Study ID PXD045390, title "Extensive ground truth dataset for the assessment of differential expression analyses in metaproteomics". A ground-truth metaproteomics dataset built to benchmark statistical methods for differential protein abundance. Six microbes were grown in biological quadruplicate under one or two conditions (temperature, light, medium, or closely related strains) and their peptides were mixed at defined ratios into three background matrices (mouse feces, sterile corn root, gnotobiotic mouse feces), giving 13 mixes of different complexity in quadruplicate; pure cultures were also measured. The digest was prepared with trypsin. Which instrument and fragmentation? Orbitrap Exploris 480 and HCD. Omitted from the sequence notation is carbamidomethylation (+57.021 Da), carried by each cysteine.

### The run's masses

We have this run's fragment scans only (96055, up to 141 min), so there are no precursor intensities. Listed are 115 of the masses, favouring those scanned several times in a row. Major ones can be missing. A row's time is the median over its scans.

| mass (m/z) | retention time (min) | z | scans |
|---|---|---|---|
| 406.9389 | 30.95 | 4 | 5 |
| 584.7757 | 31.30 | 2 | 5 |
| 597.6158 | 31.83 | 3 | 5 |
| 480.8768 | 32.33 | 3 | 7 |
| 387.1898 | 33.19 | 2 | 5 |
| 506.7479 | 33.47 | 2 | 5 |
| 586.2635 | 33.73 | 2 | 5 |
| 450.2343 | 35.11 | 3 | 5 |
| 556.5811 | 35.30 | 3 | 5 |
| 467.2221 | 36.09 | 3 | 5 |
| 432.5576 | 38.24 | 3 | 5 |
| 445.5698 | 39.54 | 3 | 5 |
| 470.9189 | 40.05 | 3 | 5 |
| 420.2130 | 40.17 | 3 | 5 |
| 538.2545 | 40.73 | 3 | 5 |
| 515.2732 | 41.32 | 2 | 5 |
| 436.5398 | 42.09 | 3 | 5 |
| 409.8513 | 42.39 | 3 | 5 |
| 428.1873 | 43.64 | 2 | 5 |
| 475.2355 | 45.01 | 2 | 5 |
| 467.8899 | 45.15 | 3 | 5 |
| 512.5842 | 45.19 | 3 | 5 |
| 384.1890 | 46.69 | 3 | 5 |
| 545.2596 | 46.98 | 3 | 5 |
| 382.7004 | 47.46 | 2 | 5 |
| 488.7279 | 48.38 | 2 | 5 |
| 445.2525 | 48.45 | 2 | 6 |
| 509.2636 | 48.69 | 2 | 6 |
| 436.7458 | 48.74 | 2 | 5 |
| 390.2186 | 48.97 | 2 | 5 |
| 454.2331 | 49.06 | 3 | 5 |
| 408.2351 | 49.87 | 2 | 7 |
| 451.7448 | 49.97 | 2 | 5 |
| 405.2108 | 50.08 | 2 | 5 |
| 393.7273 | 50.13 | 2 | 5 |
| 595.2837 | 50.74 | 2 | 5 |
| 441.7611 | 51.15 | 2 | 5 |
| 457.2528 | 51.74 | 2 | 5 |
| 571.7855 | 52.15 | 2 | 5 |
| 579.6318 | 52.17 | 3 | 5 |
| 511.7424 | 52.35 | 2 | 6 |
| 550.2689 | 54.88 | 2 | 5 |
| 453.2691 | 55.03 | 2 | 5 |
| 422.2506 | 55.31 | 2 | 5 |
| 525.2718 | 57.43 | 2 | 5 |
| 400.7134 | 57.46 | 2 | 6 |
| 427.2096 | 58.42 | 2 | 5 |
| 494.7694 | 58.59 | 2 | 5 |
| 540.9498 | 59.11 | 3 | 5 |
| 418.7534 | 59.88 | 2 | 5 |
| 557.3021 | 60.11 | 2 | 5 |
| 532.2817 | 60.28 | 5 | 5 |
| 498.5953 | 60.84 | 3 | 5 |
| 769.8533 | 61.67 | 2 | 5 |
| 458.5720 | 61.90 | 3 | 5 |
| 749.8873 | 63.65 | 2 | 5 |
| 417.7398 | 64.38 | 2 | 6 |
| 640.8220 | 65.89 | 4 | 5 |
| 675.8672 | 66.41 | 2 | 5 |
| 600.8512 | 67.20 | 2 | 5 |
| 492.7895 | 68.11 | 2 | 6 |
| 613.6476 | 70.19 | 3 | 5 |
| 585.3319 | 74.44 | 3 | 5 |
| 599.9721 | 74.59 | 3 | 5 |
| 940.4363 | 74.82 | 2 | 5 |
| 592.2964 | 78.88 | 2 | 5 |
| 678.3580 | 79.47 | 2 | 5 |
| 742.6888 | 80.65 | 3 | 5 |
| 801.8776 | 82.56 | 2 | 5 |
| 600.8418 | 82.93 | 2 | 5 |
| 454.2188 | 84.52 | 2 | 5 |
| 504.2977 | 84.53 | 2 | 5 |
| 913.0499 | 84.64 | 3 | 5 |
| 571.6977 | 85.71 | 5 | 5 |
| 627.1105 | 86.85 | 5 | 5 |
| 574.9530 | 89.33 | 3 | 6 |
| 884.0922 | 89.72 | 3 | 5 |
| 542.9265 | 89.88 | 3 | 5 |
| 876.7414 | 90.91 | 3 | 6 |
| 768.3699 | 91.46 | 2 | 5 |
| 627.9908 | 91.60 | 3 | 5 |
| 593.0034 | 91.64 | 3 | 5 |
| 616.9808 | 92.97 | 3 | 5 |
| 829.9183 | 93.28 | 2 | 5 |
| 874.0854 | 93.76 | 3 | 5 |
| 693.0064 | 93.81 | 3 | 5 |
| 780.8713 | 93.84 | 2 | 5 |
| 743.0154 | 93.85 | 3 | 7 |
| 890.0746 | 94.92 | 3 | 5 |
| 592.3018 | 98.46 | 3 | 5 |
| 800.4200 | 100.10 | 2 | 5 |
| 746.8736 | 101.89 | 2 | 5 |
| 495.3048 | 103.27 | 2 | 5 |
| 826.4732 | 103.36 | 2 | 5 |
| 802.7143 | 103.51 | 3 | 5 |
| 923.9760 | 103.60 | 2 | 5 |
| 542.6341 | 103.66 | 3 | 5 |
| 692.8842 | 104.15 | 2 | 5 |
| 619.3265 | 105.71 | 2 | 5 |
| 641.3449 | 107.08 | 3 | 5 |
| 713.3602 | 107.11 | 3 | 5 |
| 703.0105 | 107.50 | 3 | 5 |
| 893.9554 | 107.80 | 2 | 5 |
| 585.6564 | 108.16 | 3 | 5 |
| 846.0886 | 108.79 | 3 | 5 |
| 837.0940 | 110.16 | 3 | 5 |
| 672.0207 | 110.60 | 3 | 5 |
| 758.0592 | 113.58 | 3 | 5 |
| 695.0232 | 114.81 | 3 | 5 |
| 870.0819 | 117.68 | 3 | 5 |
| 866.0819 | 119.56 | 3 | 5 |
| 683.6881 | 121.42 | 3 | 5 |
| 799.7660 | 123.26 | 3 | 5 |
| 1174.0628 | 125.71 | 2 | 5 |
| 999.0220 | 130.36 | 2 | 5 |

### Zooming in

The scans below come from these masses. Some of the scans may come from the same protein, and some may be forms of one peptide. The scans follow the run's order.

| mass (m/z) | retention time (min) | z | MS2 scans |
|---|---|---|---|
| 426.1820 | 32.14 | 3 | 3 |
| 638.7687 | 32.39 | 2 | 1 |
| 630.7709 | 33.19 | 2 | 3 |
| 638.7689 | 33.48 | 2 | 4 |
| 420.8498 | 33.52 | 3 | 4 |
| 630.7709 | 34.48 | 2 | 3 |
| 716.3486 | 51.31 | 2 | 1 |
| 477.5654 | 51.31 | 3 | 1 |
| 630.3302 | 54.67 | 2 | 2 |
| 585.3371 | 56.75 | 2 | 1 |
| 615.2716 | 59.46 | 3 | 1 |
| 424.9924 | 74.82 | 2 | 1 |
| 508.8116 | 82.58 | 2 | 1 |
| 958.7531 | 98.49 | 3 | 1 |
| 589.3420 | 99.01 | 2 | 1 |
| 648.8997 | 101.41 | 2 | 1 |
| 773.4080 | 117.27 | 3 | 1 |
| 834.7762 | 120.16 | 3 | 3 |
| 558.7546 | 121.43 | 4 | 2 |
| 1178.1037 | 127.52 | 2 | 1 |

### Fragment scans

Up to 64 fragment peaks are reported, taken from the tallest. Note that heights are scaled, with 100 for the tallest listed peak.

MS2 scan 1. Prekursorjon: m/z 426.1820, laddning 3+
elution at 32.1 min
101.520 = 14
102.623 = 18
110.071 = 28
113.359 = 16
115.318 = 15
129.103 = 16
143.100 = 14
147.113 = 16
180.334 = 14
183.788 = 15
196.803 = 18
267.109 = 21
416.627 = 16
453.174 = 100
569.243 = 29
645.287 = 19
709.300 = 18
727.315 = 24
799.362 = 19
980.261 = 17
Fragment ions:
110.071,H immonium
129.103,y1-H2O
147.113,y1
267.109,b2
453.174,b4
569.243,y4
709.300,y6-H2O
727.315,y6
Interpretation: HEEGPSAM[Oxidation]M[Oxidation]QK - 0.99
From: Small ribosomal subunit protein bS6 (rpsF, Q1MJ10, Rhizobium johnstonii)

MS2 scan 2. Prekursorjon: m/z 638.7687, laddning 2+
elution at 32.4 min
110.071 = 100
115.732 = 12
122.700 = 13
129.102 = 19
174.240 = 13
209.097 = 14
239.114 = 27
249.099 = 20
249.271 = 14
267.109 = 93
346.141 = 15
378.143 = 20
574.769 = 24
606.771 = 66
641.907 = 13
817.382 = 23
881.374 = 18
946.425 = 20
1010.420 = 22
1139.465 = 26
Fragment ions:
110.071,H immonium
129.102,y1-H2O
239.114,a2
249.099,b2-H2O
267.109,b2
378.143,b3-H2O
606.771,p-CH4SO^2+
817.382,y8-CH4SO
881.374,y8
946.425,y9-CH4SO
1010.420,y9
1139.465,y10
Interpretation: HEEGPSAM[Oxidation]M[Oxidation]QK - 0.90
From: Small ribosomal subunit protein bS6 (rpsF, Q1MJ10, Rhizobium johnstonii)

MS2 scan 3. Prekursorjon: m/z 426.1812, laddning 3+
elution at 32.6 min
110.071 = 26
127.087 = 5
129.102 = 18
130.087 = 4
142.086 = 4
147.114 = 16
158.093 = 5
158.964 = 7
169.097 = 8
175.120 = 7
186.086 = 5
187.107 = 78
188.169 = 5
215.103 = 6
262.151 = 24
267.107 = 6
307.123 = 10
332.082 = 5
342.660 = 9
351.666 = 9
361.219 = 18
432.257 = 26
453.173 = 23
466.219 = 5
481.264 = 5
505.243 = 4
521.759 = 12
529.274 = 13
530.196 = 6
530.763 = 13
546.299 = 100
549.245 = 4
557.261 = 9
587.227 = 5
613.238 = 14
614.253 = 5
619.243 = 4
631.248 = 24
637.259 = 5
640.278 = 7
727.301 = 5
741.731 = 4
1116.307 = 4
The same precursor as scan 1 and at about the same time. Shared peaks include scan 1's b2, b4, y1 and y6.
Fragment ions:
110.071,H immonium
129.102,y1-H2O
130.087,y1-NH3
147.114,y1
267.107,b2
453.173,b4
505.243,y4-CH4SO
619.243,b6-H2O
637.259,b6
640.278,y5
727.301,y6
Interpretation: HEEGPSAM[Oxidation]M[Oxidation]QK - 0.99
From: Small ribosomal subunit protein bS6 (rpsF, Q1MJ10, Rhizobium johnstonii)
Looks chimeric with: TGHSM[Oxidation]TVNAVSR/3 at m/z 425.88, with y1 175.120, y2 262.151, y3 361.219, y4 432.257, y5 546.299, b6 631.248

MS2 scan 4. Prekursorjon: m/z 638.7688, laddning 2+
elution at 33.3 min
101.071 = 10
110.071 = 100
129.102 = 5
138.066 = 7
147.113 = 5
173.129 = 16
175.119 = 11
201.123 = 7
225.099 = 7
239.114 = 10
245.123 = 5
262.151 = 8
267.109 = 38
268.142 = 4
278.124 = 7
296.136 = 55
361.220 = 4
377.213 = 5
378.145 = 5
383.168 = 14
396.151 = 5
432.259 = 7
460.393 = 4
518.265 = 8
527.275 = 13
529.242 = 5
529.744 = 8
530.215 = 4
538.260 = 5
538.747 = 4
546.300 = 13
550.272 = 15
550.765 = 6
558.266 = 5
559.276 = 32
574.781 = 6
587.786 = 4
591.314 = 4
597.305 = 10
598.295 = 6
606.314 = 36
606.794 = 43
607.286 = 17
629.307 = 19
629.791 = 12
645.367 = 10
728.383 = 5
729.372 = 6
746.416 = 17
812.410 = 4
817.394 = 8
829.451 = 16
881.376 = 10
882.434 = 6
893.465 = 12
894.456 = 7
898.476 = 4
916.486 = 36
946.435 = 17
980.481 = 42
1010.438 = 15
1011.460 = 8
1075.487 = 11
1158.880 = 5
Fragment ions:
101.071,Q immonium
110.071,H immonium
129.102,y1-H2O
147.113,y1
239.114,a2
267.109,b2
378.145,b3-H2O
396.151,b3
817.394,y8-CH4SO
946.435,y9-CH4SO
1010.438,y9
Interpretation: HEEGPSAM[Oxidation]M[Oxidation]QK - 0.90
From: Small ribosomal subunit protein bS6 (rpsF, Q1MJ10, Rhizobium johnstonii)
Looks chimeric with: TGHSM[Oxidation]TVNAVSR/2 at m/z 638.31, with y1 175.119, y2 262.151, b3 296.136, y3 361.220, b4 383.168, y4 432.259, y5 546.300, y6 645.367, y7 746.416, y9 980.481

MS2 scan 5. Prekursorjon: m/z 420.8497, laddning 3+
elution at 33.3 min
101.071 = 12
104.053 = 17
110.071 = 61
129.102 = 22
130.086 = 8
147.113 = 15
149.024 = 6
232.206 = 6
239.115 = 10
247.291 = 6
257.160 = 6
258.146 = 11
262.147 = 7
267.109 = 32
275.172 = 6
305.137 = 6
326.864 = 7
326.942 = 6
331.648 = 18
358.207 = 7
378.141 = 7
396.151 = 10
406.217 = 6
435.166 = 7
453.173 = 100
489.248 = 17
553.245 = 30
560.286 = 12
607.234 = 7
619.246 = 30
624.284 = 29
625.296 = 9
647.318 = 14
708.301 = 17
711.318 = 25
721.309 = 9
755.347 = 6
Relative to scan 3, this peptide measures about 15.99 Da lighter. Recurring here: scan 3's b2, b4 and y1. Shifted by that mass: that scan's y5 to 624.284, y6 to 711.318.
Fragment ions:
101.071,Q immonium
104.053,M immonium
110.071,H immonium
129.102,y1-H2O
130.086,y1-NH3
147.113,y1
239.115,a2
257.160,y2-H2O
258.146,y2-NH3
267.109,b2
275.172,y2
378.141,b3-H2O
396.151,b3
435.166,b4-H2O
453.173,b4
489.248,y4-CH4SO
553.245,y4
560.286,y5-CH4SO
619.246,b6-H2O
624.284,y5
647.318,y6-CH4SO
708.301,b7
711.318,y6
Interpretation: HEEGPSAM[Oxidation]MQK - 0.55 / HEEGPSAMM[Oxidation]QK - 0.45
From: Small ribosomal subunit protein bS6 (rpsF, Q1MJ10, Rhizobium johnstonii)

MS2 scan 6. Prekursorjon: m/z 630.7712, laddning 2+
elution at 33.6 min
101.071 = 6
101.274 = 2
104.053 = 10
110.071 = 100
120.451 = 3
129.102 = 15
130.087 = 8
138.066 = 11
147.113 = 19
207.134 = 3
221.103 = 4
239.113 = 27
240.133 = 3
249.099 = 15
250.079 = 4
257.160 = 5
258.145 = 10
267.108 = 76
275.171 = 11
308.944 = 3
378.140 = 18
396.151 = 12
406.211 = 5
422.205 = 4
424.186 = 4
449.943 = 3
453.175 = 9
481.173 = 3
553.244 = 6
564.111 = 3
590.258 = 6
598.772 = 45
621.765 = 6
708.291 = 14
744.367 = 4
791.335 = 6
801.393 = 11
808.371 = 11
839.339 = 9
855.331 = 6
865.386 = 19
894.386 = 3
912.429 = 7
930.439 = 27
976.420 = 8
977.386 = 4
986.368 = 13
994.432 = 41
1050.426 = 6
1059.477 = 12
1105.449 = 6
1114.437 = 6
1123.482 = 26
Relative to scan 3, the neutral mass is about 15.99 Da lighter. The peaks in common include that scan's b2, b4 and y1.
Fragment ions:
101.071,Q immonium
104.053,M immonium
110.071,H immonium
129.102,y1-H2O
130.087,y1-NH3
147.113,y1
239.113,a2
249.099,b2-H2O
257.160,y2-H2O
258.145,y2-NH3
267.108,b2
275.171,y2
378.140,b3-H2O
396.151,b3
406.211,y3
424.186,y8-H2O^2+
453.175,b4
553.244,y4
598.772,p-CH4SO^2+
621.765,p-H2O^2+
708.291,b7
744.367,y7-CH4SO
791.335,y7-NH3
801.393,y8-CH4SO
808.371,y7
855.331,b8
865.386,y8
930.439,y9-CH4SO
976.420,y9-H2O
986.368,b9
994.432,y9
1050.426,b10-CH4SO
1059.477,y10-CH4SO
1105.449,y10-H2O
1114.437,b10
1123.482,y10
Interpretation: HEEGPSAM[Oxidation]MQK - 0.70 / HEEGPSAMM[Oxidation]QK - 0.30
From: Small ribosomal subunit protein bS6 (rpsF, Q1MJ10, Rhizobium johnstonii)

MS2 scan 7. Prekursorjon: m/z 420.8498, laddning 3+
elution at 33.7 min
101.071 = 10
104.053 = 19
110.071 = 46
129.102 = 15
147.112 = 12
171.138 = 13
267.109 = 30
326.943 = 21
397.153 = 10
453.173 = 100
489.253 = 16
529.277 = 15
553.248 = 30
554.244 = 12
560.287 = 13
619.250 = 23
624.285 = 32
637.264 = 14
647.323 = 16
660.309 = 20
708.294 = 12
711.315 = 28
Compared with scan 3, this peptide measures about 15.99 Da lighter. The peaks in common include that scan's b2, b4, b6 and y1. Moved by the same mass: that scan's y5 to 624.285, y6 to 711.315.
Fragment ions:
101.071,Q immonium
104.053,M immonium
110.071,H immonium
129.102,y1-H2O
147.112,y1
267.109,b2
453.173,b4
489.253,y4-CH4SO
553.248,y4
560.287,y5-CH4SO
619.250,b6-H2O
624.285,y5
637.264,b6
647.323,y6-CH4SO
708.294,b7
711.315,y6
Interpretation: HEEGPSAMM[Oxidation]QK - 0.80 / HEEGPSAM[Oxidation]MQK - 0.15
From: Small ribosomal subunit protein bS6 (rpsF, Q1MJ10, Rhizobium johnstonii)

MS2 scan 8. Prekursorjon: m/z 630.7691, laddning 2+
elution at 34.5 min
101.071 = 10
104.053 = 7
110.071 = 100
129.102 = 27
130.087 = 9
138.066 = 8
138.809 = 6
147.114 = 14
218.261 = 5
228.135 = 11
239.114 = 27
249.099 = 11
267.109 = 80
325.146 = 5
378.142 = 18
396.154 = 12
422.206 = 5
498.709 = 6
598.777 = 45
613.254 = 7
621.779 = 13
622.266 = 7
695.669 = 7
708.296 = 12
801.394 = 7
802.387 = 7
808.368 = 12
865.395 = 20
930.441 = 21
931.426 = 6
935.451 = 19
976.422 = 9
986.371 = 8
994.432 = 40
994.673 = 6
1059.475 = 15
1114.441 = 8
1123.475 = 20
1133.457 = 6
Against scan 2, this peptide measures about 16.00 Da lighter. The peaks in common include scan 2's b2. Shifted by that mass: that scan's y9 to 994.432, y10 to 1123.475.
Fragment ions:
101.071,Q immonium
104.053,M immonium
110.071,H immonium
129.102,y1-H2O
130.087,y1-NH3
147.114,y1
239.114,a2
249.099,b2-H2O
267.109,b2
378.142,b3-H2O
396.154,b3
422.206,y3
622.266,p-NH3^2+
708.296,b7
801.394,y8-CH4SO
808.368,y7
865.395,y8
930.441,y9-CH4SO
976.422,y9-H2O
986.371,b9
994.432,y9
1059.475,y10-CH4SO
1114.441,b10
1123.475,y10
Interpretation: HEEGPSAMM[Oxidation]QK - 0.85 / HEEGPSAM[Oxidation]MQK - 0.15
From: Small ribosomal subunit protein bS6 (rpsF, Q1MJ10, Rhizobium johnstonii)

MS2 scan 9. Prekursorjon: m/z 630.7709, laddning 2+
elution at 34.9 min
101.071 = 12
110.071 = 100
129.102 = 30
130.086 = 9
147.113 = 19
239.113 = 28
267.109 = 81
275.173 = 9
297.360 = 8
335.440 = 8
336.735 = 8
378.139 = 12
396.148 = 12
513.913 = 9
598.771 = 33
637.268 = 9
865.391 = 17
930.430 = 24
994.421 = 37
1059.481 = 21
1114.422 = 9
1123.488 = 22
Same precursor as scan 8 and at about the same time. A modification may sit on another residue here, which would move the fragments between the two sites. Recurring here: that scan's b2, b3, b10, y1, y8, y9 and y10.
Fragment ions:
101.071,Q immonium
110.071,H immonium
129.102,y1-H2O
130.086,y1-NH3
147.113,y1
239.113,a2
267.109,b2
275.173,y2
378.139,b3-H2O
396.148,b3
598.771,p-CH4SO^2+
637.268,b6
865.391,y8
930.430,y9-CH4SO
994.421,y9
1059.481,y10-CH4SO
1114.422,b10
1123.488,y10
Interpretation: HEEGPSAM[Oxidation]MQK - 0.70 / HEEGPSAMM[Oxidation]QK - 0.30
From: Small ribosomal subunit protein bS6 (rpsF, Q1MJ10, Rhizobium johnstonii)

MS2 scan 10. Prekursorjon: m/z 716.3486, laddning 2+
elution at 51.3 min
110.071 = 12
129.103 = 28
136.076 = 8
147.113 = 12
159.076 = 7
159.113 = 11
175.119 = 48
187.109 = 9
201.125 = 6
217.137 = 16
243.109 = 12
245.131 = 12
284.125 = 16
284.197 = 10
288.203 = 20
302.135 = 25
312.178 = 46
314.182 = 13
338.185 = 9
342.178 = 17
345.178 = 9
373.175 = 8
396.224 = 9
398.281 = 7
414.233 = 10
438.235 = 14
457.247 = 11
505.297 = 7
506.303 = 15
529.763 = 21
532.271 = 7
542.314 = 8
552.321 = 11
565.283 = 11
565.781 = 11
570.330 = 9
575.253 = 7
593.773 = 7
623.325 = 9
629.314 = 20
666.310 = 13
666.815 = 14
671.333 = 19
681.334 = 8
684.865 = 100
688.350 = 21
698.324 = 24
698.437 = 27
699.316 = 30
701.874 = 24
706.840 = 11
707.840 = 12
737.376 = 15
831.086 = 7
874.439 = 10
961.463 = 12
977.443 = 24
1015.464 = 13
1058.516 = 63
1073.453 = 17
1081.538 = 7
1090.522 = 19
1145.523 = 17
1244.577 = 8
Fragment ions:
110.071,H immonium
136.076,Y immonium
159.113,a2
175.119,y1
187.109,b2
284.125,b3-H2O
302.135,b3
338.185,y2
345.178,a4
373.175,b4
529.763,y8^2+
565.283,y9^2+
565.781,y9^2+ iso1
623.325,y4
666.310,y11^2+
666.815,y11^2+ iso1
706.840,p-H2O^2+
737.376,y5
874.439,y6
961.463,y7
1058.516,y8
1244.577,y10
Interpretation: VSDAPSHNWVYR at M+1 - 0.99
From: 4-hydroxybenzoate octaprenyltransferase (ubiA, Q1MKQ1, Rhizobium johnstonii)

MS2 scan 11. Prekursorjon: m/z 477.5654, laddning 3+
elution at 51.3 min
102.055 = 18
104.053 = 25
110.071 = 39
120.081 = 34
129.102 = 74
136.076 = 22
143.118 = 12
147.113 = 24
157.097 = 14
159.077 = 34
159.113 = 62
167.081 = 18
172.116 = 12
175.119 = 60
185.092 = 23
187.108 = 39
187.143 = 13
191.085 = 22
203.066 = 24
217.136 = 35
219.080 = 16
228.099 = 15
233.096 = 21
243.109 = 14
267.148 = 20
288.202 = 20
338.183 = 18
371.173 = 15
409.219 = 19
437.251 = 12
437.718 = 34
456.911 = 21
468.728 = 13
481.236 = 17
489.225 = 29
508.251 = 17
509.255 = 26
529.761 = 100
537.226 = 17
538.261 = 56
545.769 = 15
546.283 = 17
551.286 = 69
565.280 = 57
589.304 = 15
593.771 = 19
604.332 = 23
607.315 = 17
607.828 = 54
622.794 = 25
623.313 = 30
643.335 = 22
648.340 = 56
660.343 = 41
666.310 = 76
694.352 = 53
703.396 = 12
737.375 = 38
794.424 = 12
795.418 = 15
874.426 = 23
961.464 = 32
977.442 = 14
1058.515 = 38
Fragment ions:
110.071,H immonium
136.076,Y immonium
159.113,a2
175.119,y1
187.108,b2
338.183,y2
437.251,y3
437.718,y6^2+
481.236,y7^2+
529.761,y8^2+
565.280,y9^2+
622.794,y10^2+
666.310,y11^2+
737.375,y5
874.426,y6
961.464,y7
1058.515,y8
Interpretation: VSDAPSHNWVYR - 0.99
From: 4-hydroxybenzoate octaprenyltransferase (ubiA, Q1MKQ1, Rhizobium johnstonii)

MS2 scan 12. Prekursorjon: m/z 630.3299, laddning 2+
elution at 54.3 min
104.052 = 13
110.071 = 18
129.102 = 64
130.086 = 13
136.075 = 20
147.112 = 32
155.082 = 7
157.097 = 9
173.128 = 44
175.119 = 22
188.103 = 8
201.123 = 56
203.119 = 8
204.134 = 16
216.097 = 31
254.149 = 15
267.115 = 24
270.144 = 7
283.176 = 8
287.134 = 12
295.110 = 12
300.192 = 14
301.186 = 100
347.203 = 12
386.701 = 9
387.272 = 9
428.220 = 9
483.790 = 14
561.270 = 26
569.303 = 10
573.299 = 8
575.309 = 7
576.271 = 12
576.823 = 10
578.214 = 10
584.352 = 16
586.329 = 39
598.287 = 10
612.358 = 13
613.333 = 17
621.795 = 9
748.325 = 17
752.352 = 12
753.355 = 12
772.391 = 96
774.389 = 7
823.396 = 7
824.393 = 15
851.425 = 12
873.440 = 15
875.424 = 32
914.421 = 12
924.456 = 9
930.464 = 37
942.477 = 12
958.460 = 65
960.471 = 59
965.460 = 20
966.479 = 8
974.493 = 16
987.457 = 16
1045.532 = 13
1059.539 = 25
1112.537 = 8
Fragment ions:
173.128,a2
175.119,y1
201.123,b2
254.149,int. PVG
300.192,b3
386.701,y7^2+
428.220,y8-H2O^2+
576.271,y5
772.391,y7
873.440,y8
960.471,y9
1059.539,y10
Interpretation: SIVSTPVGSEQR - 0.99
From: Transmembrane protein (RL2590, Q1MG45, Rhizobium johnstonii)
Looks chimeric with: M[Oxidation]FNFEDANKK/2 at m/z 630.30, with y1 147.112, b2 295.110, y5 575.309, y7 851.425, y8 965.460, y9 1112.537

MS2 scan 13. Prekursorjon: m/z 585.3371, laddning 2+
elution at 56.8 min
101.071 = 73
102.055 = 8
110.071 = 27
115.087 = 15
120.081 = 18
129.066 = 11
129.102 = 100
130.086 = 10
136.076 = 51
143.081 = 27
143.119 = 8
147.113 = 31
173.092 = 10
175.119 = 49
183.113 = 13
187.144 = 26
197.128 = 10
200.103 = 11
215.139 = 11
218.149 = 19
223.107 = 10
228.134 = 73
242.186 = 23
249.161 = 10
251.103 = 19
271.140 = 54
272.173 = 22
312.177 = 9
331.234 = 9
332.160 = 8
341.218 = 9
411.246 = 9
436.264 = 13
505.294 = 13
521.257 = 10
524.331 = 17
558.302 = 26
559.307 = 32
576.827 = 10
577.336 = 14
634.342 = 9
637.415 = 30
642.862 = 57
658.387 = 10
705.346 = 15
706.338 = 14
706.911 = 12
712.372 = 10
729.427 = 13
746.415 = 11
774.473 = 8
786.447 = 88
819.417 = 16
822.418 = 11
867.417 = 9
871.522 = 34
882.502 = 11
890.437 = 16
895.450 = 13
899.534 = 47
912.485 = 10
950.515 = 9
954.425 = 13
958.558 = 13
Fragment ions:
101.071,Q immonium
115.087,a2
129.102,y1-H2O
130.086,y1-NH3
143.081,b2
147.113,y1
218.149,y2
271.140,b3
331.234,y3
576.827,p-NH3^2+
658.387,y6
729.427,y7
786.447,y8
822.418,b9-NH3
882.502,y9-NH3
899.534,y9
Interpretation: AAQLGANNVLAK - 0.90
Looks chimeric with: GAVLKPSAASPHLLVHR/3 at m/z 585.01, with b2 129.066, y1 175.119, b3 228.134, y2 312.177, b4 341.218, y3 411.246, y4 524.331, y5 637.415, y6 774.473, y7 871.522, y8 958.558

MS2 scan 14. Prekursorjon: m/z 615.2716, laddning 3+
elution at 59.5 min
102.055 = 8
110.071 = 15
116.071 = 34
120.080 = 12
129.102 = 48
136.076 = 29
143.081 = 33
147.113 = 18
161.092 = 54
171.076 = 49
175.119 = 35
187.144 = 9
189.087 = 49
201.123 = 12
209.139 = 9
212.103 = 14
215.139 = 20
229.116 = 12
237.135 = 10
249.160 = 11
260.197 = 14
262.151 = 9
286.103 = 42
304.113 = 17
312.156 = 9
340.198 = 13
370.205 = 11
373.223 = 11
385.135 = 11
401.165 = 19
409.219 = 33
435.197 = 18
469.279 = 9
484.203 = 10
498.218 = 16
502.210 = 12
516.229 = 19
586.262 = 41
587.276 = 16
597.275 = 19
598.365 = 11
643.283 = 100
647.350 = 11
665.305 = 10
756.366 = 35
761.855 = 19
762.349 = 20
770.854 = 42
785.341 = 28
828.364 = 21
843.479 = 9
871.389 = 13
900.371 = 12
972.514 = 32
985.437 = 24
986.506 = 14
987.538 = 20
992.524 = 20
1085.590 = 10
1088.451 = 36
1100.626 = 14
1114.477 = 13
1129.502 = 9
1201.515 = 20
Fragment ions: none made
Interpretation: not identified

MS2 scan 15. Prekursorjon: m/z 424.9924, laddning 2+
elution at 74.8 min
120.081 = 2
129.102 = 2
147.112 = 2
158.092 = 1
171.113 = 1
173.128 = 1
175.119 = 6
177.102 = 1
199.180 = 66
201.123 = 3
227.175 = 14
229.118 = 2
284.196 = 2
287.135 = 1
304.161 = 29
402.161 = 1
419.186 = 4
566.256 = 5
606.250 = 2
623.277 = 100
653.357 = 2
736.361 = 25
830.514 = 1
Fragment ions: none made
Interpretation: unidentified
A peptide near this m/z would explain some peaks: LLGFDER/2 at m/z 425.23, with y1 175.119, b2 227.175, b3 284.196, y2 304.161, y3 419.186, y4 566.256, y5 623.277, y6 736.361

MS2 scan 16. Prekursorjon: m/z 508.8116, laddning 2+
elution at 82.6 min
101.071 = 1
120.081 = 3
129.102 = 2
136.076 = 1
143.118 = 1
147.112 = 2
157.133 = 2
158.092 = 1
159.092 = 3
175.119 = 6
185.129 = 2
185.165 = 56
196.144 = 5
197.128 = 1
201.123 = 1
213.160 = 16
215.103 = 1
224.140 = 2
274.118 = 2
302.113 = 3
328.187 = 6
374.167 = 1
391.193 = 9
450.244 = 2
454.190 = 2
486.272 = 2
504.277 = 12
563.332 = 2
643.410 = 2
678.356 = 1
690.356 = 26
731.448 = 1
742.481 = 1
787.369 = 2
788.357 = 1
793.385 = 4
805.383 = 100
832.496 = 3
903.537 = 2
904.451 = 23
Fragment ions:
120.081,F immonium
129.102,y1-H2O
147.112,y1
157.133,a2
185.129,b2
731.448,y7
832.496,y8
903.537,y9
Interpretation: IATGFGPIIK - 0.90
From: Histidine ammonia-lyase (A4A59_10910, A0A154INU4, Rhizobium leguminosarum)
Looks chimeric with: IVDWLSER/2 at m/z 509.27, with y1 175.119, b2 213.160, b3 328.187, y3 391.193, y4 504.277, y5 690.356, y6 805.383, y7 904.451

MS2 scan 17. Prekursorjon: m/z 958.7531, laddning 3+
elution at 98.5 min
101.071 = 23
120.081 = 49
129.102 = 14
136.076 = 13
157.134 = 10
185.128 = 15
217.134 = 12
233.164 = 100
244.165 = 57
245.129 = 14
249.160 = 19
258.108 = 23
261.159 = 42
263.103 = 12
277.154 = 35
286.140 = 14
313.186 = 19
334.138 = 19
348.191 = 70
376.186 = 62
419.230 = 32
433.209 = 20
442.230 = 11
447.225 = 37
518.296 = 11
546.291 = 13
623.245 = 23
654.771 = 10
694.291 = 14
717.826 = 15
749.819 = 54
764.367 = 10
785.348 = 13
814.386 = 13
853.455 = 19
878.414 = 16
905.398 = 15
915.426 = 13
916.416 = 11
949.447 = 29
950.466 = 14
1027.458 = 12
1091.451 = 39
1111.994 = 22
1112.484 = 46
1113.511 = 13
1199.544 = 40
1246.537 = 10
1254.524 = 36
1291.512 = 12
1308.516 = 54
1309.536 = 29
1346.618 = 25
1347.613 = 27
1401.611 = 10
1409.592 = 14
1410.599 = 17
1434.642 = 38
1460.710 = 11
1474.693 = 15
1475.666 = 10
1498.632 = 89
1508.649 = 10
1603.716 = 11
Fragment ions: none made
Interpretation: unassigned

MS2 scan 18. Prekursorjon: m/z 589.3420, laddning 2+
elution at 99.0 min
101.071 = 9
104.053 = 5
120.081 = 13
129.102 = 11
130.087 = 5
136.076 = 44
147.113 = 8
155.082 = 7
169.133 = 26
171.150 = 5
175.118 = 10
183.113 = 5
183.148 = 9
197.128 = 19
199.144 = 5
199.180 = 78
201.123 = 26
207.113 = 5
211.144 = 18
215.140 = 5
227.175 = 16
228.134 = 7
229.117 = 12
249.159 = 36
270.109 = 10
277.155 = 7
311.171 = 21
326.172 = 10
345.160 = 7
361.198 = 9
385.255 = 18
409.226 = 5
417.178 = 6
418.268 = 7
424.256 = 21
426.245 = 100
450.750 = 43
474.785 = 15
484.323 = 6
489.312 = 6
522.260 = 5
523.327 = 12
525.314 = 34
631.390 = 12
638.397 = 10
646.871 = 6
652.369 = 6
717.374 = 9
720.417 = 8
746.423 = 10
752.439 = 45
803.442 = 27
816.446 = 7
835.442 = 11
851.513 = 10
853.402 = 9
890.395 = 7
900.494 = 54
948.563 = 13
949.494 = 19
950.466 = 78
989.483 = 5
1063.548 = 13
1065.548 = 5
Fragment ions:
175.118,y1
201.123,a2
229.117,b2
311.171,int. PVN
326.172,b3
409.226,y4-NH3
424.256,int. LPVN
426.245,y4
474.785,y9^2+
522.260,b5-NH3
523.327,int. PVNLV
525.314,y5
638.397,y6
652.369,b6
752.439,y7
851.513,y8
948.563,y9
Interpretation: DLPVNLVPPGR at M+1 - 0.99
From: Histidine ammonia-lyase (A4A59_10910, A0A154INU4, Rhizobium leguminosarum)

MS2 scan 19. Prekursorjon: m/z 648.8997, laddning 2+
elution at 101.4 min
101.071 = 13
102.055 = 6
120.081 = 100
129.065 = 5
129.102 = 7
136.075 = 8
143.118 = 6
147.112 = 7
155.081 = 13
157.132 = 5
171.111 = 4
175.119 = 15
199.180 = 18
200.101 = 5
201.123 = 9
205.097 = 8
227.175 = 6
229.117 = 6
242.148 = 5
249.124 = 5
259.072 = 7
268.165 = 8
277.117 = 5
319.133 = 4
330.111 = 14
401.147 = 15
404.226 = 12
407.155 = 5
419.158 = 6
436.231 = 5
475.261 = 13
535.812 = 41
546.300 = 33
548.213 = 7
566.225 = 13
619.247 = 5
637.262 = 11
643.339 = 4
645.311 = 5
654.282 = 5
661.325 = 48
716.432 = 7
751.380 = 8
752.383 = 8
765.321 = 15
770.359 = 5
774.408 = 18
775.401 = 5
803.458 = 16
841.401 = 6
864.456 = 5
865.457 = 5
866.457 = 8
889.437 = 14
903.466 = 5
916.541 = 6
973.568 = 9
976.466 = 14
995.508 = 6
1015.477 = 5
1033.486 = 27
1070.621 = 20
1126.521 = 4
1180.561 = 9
Fragment ions:
129.102,y1-H2O
147.112,y1
199.180,a2
227.175,b2
535.812,y12^2+
716.432,y8
803.458,y9
916.541,y10
973.568,y11
1070.621,y12
Interpretation: LIPGLSGIVGGSVK - 0.90
From: Transmembrane protein (RL2590, Q1MG45, Rhizobium johnstonii)
Looks chimeric with: EM[Oxidation]AAFAQFGSDLDAATQR/3 at m/z 648.96, with y1 175.119, y3 404.226, b4 419.158, y4 475.261, y5 546.300, b5 566.225, b6 637.262, y6 661.325, b7 765.321, y7 774.408, y8 889.437, y9 976.466, y10 1033.486, y11 1180.561

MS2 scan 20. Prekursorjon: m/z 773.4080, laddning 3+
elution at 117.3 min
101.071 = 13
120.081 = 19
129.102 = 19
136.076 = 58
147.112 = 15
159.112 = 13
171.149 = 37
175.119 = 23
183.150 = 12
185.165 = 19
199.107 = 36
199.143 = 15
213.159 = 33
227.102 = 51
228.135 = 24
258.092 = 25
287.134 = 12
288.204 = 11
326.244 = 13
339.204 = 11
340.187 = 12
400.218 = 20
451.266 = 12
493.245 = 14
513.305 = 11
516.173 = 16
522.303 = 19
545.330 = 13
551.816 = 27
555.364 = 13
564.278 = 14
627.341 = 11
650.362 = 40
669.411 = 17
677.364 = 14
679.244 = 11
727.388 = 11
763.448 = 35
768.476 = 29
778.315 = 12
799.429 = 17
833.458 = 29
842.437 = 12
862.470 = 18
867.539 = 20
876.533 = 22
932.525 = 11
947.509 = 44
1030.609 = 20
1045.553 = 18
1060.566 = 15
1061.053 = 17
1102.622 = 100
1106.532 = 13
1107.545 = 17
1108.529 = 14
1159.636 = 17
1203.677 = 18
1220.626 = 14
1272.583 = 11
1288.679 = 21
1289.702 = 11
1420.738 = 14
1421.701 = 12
Fragment ions:
101.071,Q immonium
136.076,Y immonium
175.119,y1
228.135,b2
287.134,int. NTA
288.204,y2
340.187,int. PEL
400.218,b4
451.266,y3
513.305,b5
522.303,y4
551.816,y9^2+
650.362,y5
763.448,y6
799.429,b8
876.533,y7
1102.622,y9
1203.677,y10
1420.738,y12
Interpretation: INTALTGQVGCTPELIQAYIR - 0.99
From: Histidine ammonia-lyase (A4A59_10910, A0A154INU4, Rhizobium leguminosarum)
Looks chimeric with: SVVYKEEEGSYLVGVLAGMASK/3 at m/z 772.73, with y1 147.112, y5 493.245, y6 564.278, y7 677.364, y9 833.458, y10 932.525

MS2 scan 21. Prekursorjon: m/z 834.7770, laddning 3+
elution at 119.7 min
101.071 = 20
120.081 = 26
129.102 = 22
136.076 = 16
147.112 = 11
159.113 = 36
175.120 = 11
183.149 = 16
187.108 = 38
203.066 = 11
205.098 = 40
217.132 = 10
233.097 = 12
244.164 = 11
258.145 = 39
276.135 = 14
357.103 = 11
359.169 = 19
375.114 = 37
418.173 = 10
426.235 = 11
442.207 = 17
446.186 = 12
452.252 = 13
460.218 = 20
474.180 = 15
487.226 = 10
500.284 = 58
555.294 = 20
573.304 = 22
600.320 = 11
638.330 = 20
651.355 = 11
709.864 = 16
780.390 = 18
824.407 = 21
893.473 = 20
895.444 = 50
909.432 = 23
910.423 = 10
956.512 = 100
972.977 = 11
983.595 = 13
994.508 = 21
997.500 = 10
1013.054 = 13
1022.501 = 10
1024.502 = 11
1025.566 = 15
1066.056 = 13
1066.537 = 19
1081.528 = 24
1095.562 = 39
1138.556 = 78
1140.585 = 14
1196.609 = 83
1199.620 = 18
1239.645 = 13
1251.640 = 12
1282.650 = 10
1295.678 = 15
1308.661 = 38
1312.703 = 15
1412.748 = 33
Fragment ions:
101.071,Q immonium
120.081,F immonium
129.102,y1-H2O
147.112,y1
187.108,y2-NH3
205.098,b2
258.145,y3-NH3
276.135,b3
359.169,b4-H2O
460.218,b5-H2O
500.284,y5
573.304,b6-H2O
600.320,y11^2+
956.512,y18^2+
1013.054,y19^2+
1199.620,y11
1295.678,y12-NH3
1312.703,y12
Interpretation: FGATTIPFNGALIDLDKLDPQAGK - 0.90
From: Transmembrane protein (RL2590, Q1MG45, Rhizobium johnstonii)
Looks chimeric with: SDGDVTTVAWWSAFK/2 at m/z 835.40, with b2 203.066, b4 375.114, y4 452.252, b5 474.180, y5 638.330, y6 824.407, y7 895.444, y8 994.508, y9 1095.562, y10 1196.609

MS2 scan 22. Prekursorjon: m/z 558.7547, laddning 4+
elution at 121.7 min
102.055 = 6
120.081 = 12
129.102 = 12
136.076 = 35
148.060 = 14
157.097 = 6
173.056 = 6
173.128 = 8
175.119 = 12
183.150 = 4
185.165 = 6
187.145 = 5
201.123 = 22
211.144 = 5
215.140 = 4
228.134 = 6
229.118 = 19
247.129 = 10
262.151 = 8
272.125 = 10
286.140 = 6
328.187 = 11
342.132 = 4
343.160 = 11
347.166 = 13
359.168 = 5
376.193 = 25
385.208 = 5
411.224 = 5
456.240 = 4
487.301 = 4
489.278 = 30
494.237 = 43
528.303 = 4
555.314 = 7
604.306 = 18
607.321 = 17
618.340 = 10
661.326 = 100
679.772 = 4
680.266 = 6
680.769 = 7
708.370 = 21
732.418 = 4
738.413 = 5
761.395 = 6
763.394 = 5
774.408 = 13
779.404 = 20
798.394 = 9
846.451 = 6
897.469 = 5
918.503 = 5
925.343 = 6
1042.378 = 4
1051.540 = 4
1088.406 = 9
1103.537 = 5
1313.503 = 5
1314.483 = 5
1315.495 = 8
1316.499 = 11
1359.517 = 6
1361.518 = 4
Fragment ions: none made
Interpretation: no peptide assigned
A peptide near this m/z would explain some peaks: LNDLVADGVATIFGDR/3 at m/z 559.29, with y1 175.119, b2 228.134, b3 343.160, y3 347.166, y4 494.237, b5 555.314, y5 607.321, y6 708.370, y7 779.404, b8 798.394, b9 897.469

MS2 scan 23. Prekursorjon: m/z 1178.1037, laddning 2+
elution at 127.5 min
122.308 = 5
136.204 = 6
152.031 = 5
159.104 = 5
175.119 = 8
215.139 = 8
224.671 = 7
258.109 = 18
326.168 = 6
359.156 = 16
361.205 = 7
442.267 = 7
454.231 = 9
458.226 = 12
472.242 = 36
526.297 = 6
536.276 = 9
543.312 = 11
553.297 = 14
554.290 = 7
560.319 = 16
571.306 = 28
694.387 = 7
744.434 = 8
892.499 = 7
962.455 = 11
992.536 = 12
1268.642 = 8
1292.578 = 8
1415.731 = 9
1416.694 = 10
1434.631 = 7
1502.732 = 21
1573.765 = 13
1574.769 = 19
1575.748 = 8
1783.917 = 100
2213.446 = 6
Fragment ions:
175.119,y1
215.139,b2
258.109,int. EQ
326.168,b3-H2O
359.156,int. TEQ
454.231,b4-H2O
458.226,int. TEQV
472.242,b4
543.312,a5
553.297,b5-H2O
554.290,b5-NH3
560.319,y5
571.306,b5
744.434,y7
1268.642,y11
1502.732,y13
1573.765,y14
1574.769,y14 iso1
1783.917,y16
Interpretation: LTEQVPIASFDDFFALGSLQR at M+1 - 0.90

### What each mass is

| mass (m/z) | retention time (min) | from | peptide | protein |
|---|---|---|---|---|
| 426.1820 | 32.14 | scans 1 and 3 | HEEGPSAM[Oxidation]M[Oxidation]QK | rpsF |
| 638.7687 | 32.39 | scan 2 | HEEGPSAM[Oxidation]M[Oxidation]QK | rpsF |
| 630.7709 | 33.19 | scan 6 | HEEGPSAM[Oxidation]MQK (site uncertain) | rpsF |
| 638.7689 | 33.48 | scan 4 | HEEGPSAM[Oxidation]M[Oxidation]QK | rpsF |
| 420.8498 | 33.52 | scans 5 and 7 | HEEGPSAMM[Oxidation]QK (site uncertain) | rpsF |
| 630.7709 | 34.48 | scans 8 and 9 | HEEGPSAMM[Oxidation]QK (site uncertain) | rpsF |
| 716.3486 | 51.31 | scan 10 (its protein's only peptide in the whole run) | VSDAPSHNWVYR at M+1 | ubiA (rests on one peptide) |
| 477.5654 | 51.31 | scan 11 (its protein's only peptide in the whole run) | VSDAPSHNWVYR | ubiA (rests on one peptide) |
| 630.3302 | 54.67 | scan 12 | SIVSTPVGSEQR | Transmembrane protein (Q1MG45) |
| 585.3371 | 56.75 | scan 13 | AAQLGANNVLAK | - |
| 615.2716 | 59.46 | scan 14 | unknown | - |
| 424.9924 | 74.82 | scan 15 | unknown | - |
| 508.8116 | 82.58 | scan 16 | IATGFGPIIK | Histidine ammonia-lyase (A0A154INU4) |
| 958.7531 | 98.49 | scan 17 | unknown | - |
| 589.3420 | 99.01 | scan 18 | DLPVNLVPPGR at M+1 | Histidine ammonia-lyase (A0A154INU4) |
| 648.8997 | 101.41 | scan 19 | LIPGLSGIVGGSVK | Transmembrane protein (Q1MG45) |
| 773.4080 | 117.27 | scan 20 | INTALTGQVGCTPELIQAYIR | Histidine ammonia-lyase (A0A154INU4) |
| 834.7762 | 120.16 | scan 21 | FGATTIPFNGALIDLDKLDPQAGK | Transmembrane protein (Q1MG45) |
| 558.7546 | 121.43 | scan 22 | unknown | - |
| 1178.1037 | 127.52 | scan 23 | LTEQVPIASFDDFFALGSLQR at M+1 | - |

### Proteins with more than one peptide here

- Scans 12, 19 and 21: 3 peptides of Transmembrane protein (RL2590, Q1MG45, Rhizobium johnstonii). These scans cover residues 376-399, 746-759 and 1008-1019 of its 1147 residues.
- Scans 16, 18 and 20: 3 peptides of Histidine ammonia-lyase (A4A59_10910, A0A154INU4, Rhizobium leguminosarum). These scans cover residues 109-129 and 361-381 of its 528 residues.